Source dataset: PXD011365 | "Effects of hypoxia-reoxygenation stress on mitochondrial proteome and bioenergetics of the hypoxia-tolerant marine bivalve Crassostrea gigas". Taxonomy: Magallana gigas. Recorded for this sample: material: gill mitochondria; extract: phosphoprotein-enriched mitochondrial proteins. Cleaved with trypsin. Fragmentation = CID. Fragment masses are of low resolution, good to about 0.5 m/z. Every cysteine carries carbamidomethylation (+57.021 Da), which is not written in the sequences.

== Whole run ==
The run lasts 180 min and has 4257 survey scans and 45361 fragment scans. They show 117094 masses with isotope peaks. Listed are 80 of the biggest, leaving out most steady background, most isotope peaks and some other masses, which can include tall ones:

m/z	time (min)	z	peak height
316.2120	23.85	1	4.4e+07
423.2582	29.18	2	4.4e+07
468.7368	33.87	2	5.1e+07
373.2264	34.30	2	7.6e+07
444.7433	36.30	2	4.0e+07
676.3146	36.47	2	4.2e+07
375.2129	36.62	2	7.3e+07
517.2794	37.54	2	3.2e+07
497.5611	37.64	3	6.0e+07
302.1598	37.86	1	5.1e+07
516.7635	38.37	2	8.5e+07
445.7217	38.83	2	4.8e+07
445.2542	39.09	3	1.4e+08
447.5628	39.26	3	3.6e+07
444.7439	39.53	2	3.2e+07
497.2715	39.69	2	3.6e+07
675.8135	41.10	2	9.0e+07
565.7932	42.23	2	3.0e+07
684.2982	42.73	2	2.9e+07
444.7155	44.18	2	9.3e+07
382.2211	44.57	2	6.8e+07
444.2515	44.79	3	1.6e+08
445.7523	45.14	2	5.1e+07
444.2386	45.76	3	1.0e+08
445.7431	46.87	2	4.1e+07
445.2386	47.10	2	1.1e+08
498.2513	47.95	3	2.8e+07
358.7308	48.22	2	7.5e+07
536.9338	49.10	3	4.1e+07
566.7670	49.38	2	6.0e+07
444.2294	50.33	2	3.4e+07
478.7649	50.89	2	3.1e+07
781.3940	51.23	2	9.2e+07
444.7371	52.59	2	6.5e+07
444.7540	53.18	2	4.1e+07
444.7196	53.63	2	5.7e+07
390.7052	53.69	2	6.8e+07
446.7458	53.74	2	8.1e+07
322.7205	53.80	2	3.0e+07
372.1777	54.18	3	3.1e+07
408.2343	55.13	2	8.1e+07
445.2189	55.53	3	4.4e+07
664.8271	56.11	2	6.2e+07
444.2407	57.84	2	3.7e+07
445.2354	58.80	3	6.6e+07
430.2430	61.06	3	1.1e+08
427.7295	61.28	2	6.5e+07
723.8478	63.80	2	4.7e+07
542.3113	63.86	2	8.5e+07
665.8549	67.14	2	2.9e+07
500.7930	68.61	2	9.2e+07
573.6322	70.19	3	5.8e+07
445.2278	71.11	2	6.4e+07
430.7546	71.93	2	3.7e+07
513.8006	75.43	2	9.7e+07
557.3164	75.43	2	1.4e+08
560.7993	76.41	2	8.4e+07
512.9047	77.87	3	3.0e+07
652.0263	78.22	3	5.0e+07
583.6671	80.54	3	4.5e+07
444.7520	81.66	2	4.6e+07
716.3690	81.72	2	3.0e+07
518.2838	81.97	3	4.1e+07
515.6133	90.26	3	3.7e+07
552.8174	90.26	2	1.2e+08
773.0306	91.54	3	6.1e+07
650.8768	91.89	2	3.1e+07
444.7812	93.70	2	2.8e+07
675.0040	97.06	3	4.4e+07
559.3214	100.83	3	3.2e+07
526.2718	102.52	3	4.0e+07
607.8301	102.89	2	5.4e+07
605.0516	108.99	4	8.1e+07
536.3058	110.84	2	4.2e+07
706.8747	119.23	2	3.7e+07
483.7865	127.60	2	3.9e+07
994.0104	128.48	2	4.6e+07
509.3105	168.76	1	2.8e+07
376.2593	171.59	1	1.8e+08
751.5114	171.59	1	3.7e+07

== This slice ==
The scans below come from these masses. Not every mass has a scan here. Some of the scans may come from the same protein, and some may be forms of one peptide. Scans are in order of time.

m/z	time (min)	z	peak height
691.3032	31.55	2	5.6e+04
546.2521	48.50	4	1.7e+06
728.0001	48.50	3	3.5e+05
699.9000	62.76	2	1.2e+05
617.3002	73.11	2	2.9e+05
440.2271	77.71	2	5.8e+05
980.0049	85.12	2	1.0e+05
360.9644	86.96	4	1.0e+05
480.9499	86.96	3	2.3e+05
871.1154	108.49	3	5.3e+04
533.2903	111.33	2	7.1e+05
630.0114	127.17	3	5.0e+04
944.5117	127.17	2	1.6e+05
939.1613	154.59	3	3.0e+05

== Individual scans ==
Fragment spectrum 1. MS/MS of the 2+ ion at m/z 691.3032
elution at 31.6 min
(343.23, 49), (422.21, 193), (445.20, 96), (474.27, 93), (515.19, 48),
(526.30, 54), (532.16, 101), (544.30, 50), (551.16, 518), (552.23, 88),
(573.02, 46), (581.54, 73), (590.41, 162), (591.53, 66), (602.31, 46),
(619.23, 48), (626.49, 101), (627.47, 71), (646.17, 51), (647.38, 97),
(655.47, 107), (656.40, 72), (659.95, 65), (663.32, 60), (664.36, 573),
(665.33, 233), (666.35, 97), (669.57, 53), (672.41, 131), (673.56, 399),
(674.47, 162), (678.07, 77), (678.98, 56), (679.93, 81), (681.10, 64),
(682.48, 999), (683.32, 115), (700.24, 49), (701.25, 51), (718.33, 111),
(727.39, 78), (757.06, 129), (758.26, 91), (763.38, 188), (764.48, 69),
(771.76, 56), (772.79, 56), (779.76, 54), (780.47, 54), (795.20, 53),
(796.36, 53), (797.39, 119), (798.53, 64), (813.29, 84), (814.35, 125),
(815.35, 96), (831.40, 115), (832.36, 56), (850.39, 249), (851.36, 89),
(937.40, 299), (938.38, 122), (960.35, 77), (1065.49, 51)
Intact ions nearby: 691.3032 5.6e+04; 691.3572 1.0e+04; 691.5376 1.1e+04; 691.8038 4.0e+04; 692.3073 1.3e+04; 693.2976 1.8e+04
Annotation: 422.21: y3, 551.16: y4, 664.36: y5, 763.38: y6, 850.39: y7, 937.40: y8, 1065.49: y9, 590.41: y10^2, 445.20: b4, 532.16: b5, 619.23: b6, 718.33: b7, 831.40: b8, 960.35: b9, 515.19: b5-NH3, 700.24: b7-H2O, 701.25: b7-NH3, 813.29: b8-H2O, 814.35: b8-NH3, 682.48: parent-H2O^2, 552.23: y4 13C, 665.33: y5 13C, 764.48: y6 13C, 851.36: y7 13C, 938.38: y8 13C
Call: SDNQSSVIECSR
Certainty: 99%
Source protein: Uncharacterized protein (CGI_10005313, K1PXK0, Magallana gigas)

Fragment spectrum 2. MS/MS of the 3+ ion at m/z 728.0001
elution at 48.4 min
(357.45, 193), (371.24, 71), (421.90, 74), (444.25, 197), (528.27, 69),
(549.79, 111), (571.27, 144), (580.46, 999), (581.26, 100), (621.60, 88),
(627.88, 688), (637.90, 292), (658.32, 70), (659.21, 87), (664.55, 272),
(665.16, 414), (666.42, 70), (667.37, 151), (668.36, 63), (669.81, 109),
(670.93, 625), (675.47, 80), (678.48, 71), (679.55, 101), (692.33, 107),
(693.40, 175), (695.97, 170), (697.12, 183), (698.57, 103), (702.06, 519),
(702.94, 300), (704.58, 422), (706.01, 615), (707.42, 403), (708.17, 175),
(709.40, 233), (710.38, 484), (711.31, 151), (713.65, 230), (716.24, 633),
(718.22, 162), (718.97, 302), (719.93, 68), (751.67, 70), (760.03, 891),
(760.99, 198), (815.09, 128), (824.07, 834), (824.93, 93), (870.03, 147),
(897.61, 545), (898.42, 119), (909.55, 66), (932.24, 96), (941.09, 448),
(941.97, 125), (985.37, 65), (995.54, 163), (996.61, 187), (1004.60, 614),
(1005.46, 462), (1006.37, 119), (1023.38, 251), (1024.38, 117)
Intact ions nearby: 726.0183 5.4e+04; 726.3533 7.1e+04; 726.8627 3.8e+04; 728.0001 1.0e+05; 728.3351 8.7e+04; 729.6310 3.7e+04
Annotation: 444.25: y4, 713.65: y6, 357.45: y6^2, 421.90: y7^2, 580.46: y10^2, 637.90: y11^2, 760.03: y13^2, 824.07: y14^2, 897.61: y15^2, 941.09: y16^2, 627.88: y16^3, 704.58: y18^3, 664.55: b6, 1023.38: b9, 870.03: b15^2, 1004.60: b18^2, 371.24: b4-H2O, 909.55: b16-H2O^2, 670.93: b12^2 or y17^3, 1024.38: b9 13C
Call: ATESFKDEDTSEELRPGDR
Certainty: 99%
Source protein: Major vault protein (CGI_10024475, K1QQR1, Magallana gigas)

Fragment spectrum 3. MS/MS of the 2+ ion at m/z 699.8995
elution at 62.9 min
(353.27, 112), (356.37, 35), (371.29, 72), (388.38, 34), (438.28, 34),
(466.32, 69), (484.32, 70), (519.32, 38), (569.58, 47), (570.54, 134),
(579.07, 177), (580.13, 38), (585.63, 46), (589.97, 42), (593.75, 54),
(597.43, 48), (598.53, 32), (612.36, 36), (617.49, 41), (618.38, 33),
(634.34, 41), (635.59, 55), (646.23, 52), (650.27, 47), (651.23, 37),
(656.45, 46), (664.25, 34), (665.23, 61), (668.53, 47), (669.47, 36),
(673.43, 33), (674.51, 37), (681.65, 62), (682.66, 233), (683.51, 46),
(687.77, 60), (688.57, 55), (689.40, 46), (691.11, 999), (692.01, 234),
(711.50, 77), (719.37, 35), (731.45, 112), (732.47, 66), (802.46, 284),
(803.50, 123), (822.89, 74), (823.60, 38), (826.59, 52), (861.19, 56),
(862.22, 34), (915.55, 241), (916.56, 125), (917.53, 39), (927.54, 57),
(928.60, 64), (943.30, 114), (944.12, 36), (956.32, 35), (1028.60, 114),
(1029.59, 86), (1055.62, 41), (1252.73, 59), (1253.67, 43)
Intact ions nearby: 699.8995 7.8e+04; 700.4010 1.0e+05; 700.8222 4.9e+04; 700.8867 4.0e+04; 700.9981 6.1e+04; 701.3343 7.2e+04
Annotation: 388.38: y3, 617.49: y5, 731.45: y6, 802.46: y7, 915.55: y8, 1028.60: y9, 579.07: y10^2, 484.32: b4, 597.43: b5, 668.53: b6, 353.27: b3-H2O, 466.32: b4-H2O, 691.11: parent-H2O^2, 732.47: y6 13C, 803.50: y7 13C, 916.56: y8 13C, 1029.59: y9 13C
Call: ELQILANNDKIK
Certainty: 99%
Source protein: Small ribosomal subunit protein mS29 (A0A8W8I0Q6, Magallana gigas)

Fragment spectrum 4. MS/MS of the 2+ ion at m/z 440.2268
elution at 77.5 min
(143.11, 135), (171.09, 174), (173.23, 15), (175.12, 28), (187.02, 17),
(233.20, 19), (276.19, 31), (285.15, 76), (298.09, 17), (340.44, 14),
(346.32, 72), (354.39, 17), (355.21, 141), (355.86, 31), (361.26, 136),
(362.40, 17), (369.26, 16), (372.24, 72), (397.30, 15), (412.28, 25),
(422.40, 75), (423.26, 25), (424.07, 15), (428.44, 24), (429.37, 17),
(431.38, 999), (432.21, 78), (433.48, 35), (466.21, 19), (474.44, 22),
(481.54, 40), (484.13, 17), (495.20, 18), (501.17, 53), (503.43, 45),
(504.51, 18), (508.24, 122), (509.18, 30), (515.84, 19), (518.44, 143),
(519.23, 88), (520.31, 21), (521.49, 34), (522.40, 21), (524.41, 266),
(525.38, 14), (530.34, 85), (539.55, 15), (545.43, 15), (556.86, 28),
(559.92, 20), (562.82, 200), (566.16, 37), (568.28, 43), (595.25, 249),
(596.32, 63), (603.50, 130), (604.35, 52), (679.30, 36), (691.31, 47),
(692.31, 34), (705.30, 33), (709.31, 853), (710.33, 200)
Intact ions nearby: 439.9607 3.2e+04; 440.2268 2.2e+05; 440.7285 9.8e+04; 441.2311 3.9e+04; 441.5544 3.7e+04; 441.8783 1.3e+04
Annotation: 175.12: y1, 361.26: y2, 508.24: y3, 595.25: y4, 709.31: y5, 171.09: b2, 285.15: b3, 372.24: b4, 705.30: b6, 691.31: y5-H2O, 501.17: b5-H2O, 143.11: a2, 355.21: y5^2 or b4-NH3, 431.38: parent-H2O^2, 362.40: y2 13C, 509.18: y3 13C, 596.32: y4 13C, 710.33: y5 13C
Call: GINSFWR
Certainty: 99%
Source protein: Small ribosomal subunit protein mS29 (A0A8W8I0Q6, Magallana gigas)

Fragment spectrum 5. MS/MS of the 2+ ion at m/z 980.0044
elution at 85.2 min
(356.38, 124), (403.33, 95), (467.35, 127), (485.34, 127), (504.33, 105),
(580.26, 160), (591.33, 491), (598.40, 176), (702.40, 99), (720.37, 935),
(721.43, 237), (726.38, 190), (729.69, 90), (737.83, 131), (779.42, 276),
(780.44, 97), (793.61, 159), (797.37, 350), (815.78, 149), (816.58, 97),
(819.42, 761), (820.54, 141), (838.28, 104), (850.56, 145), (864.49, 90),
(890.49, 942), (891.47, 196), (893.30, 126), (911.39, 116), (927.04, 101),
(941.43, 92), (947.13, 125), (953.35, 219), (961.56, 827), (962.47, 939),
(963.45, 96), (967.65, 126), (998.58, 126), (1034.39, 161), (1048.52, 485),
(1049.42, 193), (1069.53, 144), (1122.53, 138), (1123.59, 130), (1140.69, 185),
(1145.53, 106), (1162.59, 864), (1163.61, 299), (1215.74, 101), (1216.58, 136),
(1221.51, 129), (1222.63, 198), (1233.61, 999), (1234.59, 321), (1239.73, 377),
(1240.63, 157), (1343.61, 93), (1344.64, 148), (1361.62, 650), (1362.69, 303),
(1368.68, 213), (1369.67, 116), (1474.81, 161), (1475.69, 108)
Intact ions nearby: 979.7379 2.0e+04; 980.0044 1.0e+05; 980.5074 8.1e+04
Annotation: 403.33: y4, 504.33: y5, 591.33: y6, 720.37: y7, 819.42: y8, 890.49: y9, 961.56: y10, 1048.52: y11, 1162.59: y12, 1233.61: y13, 1361.62: y14, 1474.81: y15, 737.83: y15^2, 356.38: b3, 485.34: b4, 598.40: b5, 726.38: b6, 797.37: b7, 911.39: b8, 998.58: b9, 1069.53: b10, 1140.69: b11, 1239.73: b12, 1368.68: b13, 702.40: y7-H2O, 1145.53: y12-NH3, 1216.58: y13-NH3, 1344.64: y14-NH3, 467.35: b4-H2O, 580.26: b5-H2O, 779.42: b7-H2O, 1122.53: b11-H2O, 1222.63: b12-NH3, 721.43: y7 13C, 820.54: y8 13C, 891.47: y9 13C, 1049.42: y11 13C, 1163.61: y12 13C, 1234.59: y13 13C, 1240.63: b12 13C, 1362.69: y14 13C, 1369.67: b13 13C, 1475.69: y15 13C
Call: ELLELQANSAAVESTGQAK
Certainty: 99%
Source protein: Major vault protein (CGI_10024475, K1QQR1, Magallana gigas)

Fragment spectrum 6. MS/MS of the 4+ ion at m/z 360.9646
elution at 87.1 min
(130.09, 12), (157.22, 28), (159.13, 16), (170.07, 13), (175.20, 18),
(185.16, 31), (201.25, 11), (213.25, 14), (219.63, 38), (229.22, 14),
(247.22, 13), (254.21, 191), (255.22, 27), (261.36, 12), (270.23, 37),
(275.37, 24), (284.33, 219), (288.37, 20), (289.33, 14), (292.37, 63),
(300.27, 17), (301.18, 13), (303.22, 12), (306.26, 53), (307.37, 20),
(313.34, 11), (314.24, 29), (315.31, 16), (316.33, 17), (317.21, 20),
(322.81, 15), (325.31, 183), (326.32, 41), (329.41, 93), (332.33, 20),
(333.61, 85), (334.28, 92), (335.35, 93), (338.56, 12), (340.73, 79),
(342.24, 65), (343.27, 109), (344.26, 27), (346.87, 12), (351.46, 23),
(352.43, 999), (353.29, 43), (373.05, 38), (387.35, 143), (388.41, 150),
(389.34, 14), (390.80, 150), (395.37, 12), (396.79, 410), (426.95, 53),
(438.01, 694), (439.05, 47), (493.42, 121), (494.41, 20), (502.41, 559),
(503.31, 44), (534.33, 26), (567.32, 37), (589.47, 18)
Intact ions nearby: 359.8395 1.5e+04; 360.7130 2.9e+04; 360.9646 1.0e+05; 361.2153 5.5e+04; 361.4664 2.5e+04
Annotation: 388.41: y6^2, 438.01: y7^2, 502.41: y8^2, 335.35: y8^3, 396.79: y10^3, 254.21: b2, 325.31: b3, 567.32: b5, 284.33: b5^2, 333.61: b6^2, 493.42: y8-H2O^2
Call: RPALEVMDILKR
Certainty: 99%
Source protein: Small ribosomal subunit protein mS29 (A0A8W8I0Q6, Magallana gigas)

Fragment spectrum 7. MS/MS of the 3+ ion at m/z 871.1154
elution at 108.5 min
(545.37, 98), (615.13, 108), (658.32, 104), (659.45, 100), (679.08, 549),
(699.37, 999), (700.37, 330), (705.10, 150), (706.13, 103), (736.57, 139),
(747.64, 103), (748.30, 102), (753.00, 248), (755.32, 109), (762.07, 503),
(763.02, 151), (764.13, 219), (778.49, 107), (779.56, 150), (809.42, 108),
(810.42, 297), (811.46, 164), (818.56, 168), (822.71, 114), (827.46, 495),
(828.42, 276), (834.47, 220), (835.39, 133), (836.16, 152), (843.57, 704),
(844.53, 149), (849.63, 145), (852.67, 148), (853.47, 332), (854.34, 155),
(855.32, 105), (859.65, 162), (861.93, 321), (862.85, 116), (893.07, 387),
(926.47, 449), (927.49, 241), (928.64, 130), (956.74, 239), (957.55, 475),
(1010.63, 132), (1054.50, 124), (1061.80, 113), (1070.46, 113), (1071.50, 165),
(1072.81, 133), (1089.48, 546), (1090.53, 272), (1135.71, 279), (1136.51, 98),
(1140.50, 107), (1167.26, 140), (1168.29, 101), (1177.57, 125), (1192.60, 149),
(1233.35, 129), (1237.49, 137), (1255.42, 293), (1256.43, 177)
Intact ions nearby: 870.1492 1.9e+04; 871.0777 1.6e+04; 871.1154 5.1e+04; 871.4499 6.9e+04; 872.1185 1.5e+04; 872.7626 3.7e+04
Annotation: 699.37: y6, 827.46: y7, 926.47: y8, 1089.48: y9, 679.08: y12^2, 736.57: y13^2, 1010.63: y17^2, 1135.71: y19^2, 755.32: b6, 1140.50: b9, 1255.42: b10, 762.07: b13^2, 843.57: b14^2, 893.07: b15^2, 809.42: y7-H2O, 810.42: y7-NH3, 1071.50: y9-H2O, 1237.49: b10-H2O, 700.37: y6 13C, 811.46: y7-NH3 13C, 828.42: y7 13C, 927.49: y8 13C, 1090.53: y9 13C, 1256.43: b10 13C
Call: EVIYSYKQEDPGLYVQPNDILK
Certainty: 99%
Source protein: Prostamide/prostaglandin F synthase (A0A8W8J7S9, Magallana gigas)

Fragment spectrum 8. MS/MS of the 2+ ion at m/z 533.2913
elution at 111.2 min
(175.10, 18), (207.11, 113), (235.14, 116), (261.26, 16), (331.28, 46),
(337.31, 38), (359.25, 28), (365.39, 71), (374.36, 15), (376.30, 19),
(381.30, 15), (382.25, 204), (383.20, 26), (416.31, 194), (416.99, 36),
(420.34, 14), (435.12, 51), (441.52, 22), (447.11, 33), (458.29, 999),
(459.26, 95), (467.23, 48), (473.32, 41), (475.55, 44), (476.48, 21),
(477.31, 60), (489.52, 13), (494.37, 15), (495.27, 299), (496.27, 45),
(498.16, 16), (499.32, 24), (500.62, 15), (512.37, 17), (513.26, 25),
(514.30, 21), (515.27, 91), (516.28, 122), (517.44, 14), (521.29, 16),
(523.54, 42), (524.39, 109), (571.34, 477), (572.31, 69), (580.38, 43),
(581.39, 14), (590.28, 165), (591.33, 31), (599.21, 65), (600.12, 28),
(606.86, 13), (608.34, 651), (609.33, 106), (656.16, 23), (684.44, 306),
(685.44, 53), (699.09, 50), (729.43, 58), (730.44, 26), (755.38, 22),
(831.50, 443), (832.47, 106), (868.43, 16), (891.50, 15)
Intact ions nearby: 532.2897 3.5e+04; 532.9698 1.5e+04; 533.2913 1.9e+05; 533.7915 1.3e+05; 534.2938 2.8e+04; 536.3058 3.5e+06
Annotation: 175.10: y1, 458.29: y4, 571.34: y5, 684.44: y6, 831.50: y7, 416.31: y7^2, 235.14: b2, 382.25: b3, 495.27: b4, 608.34: b5, 891.50: b8, 477.31: b4-H2O, 590.28: b5-H2O, 207.11: a2, 580.38: a5, 524.39: parent-H2O^2, 383.20: b3 13C, 459.26: y4 13C, 496.27: b4 13C, 572.31: y5 13C, 591.33: b5-H2O 13C, 609.33: b5 13C, 685.44: y6 13C, 832.47: y7 13C
Call: SFFLLPGER
Certainty: 99%
Source protein: Major vault protein (CGI_10024475, K1QQR1, Magallana gigas)

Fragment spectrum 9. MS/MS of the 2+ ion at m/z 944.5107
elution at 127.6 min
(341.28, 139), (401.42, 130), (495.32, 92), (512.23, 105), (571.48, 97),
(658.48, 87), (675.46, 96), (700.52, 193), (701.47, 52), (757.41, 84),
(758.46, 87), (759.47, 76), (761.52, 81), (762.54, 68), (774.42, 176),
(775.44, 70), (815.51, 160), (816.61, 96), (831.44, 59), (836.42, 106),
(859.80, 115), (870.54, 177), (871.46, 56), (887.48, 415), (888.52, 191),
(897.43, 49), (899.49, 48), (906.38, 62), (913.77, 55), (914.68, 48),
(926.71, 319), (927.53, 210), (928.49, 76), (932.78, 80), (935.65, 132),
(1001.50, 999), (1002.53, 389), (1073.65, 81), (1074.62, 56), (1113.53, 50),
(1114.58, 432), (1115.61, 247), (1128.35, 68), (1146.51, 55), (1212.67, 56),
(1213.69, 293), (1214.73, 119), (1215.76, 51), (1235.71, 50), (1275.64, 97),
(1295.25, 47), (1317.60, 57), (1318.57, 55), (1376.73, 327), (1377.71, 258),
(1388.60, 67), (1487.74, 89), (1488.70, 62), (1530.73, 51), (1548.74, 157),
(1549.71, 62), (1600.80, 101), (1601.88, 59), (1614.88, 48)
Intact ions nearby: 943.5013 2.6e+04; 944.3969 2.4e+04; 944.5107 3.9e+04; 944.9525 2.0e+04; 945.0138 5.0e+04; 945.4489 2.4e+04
Annotation: 401.42: y3, 571.48: y5, 700.52: y6, 815.51: y7, 1001.50: y9, 1114.58: y10, 1213.69: y11, 1376.73: y12, 512.23: b5, 675.46: b6, 774.42: b7, 887.48: b8, 1073.65: b10, 1317.60: b12, 1487.74: b14, 1600.80: b15, 495.32: b5-NH3, 757.41: b7-NH3, 870.54: b8-NH3, 935.65: parent-H2O^2, 701.47: y6 13C, 775.44: b7 13C, 816.61: y7 13C, 871.46: b8-NH3 13C, 888.52: b8 13C, 1002.53: y9 13C, 1074.62: b10 13C, 1115.61: y10 13C, 1214.73: y11 13C, 1318.57: b12 13C, 1377.71: y12 13C, 1488.70: b14 13C, 1601.88: b15 13C
Call: GIQNVYVLGEDEGLILR
Certainty: 99%
Source protein: Major vault protein (CGI_10024475, K1QQR1, Magallana gigas)

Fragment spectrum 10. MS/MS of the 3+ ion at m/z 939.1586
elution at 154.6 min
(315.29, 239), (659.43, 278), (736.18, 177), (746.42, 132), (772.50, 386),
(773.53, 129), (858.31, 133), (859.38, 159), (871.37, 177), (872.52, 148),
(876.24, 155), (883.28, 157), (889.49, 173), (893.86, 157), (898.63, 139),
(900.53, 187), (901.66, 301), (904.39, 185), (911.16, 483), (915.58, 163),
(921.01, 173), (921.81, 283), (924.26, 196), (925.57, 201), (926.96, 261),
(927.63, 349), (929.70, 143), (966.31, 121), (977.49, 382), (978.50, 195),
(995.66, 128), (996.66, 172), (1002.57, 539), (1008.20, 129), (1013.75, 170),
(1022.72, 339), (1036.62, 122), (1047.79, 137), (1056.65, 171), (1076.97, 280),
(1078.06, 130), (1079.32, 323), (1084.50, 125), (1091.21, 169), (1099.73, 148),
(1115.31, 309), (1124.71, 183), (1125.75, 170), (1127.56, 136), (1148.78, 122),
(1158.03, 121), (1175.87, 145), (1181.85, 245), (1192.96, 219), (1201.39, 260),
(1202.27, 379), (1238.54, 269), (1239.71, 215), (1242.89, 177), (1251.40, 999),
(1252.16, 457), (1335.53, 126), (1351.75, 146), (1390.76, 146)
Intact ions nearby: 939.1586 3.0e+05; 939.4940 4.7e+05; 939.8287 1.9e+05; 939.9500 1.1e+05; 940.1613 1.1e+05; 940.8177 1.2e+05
Annotation: 315.29: y3, 659.43: y7, 772.50: y8, 1056.65: y11, 1127.56: y12, 859.38: y17^2, 915.58: y18^2, 1201.39: y24^2, 889.49: b9, 1099.73: b11, 966.31: b19^2, 1022.72: b20^2, 1079.32: b21^2, 1251.40: b25^2, 1335.53: b27^2, 925.57: y10-NH3, 1013.75: b20-H2O^2, 773.53: y8 13C
Call: STLITDGNSPINLFNTANGIIGGMVPAK
Certainty: 90%
Source protein: Major vault protein (CGI_10024475, K1QQR1, Magallana gigas)

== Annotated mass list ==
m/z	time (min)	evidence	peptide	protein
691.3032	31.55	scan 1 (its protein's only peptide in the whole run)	SDNQSSVIECSR	Uncharacterized protein (K1PXK0) (rests on one peptide)
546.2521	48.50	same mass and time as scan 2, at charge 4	ATESFKDEDTSEELRPGDR	Major vault protein (K1QQR1)
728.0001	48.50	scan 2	ATESFKDEDTSEELRPGDR	Major vault protein (K1QQR1)
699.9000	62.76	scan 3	ELQILANNDKIK	Small ribosomal subunit protein mS29 (A0A8W8I0Q6)
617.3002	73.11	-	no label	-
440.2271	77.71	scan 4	GINSFWR	Small ribosomal subunit protein mS29 (A0A8W8I0Q6)
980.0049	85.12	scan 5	ELLELQANSAAVESTGQAK	Major vault protein (K1QQR1)
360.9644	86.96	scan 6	RPALEVMDILKR	Small ribosomal subunit protein mS29 (A0A8W8I0Q6)
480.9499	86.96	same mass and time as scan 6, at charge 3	RPALEVMDILKR	Small ribosomal subunit protein mS29 (A0A8W8I0Q6)
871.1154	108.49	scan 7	EVIYSYKQEDPGLYVQPNDILK	Prostamide/prostaglandin F synthase (A0A8W8J7S9)
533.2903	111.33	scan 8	SFFLLPGER	Major vault protein (K1QQR1)
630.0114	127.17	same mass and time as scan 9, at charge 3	GIQNVYVLGEDEGLILR	Major vault protein (K1QQR1)
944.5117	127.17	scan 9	GIQNVYVLGEDEGLILR	Major vault protein (K1QQR1)
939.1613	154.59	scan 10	STLITDGNSPINLFNTANGIIGGMVPAK	Major vault protein (K1QQR1)

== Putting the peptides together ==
- Scans 2, 5, 8, 9 and 10: 5 peptides of Major vault protein (CGI_10024475, K1QQR1, Magallana gigas). These scans cover residues 309-317, 321-356, 693-711 and 817-844 of its 857 residues.
- Scans 3, 4 and 6: 3 peptides of Small ribosomal subunit protein mS29 (A0A8W8I0Q6, Magallana gigas). These scans cover residues 94-105, 237-248 and 255-261 of its 389 residues.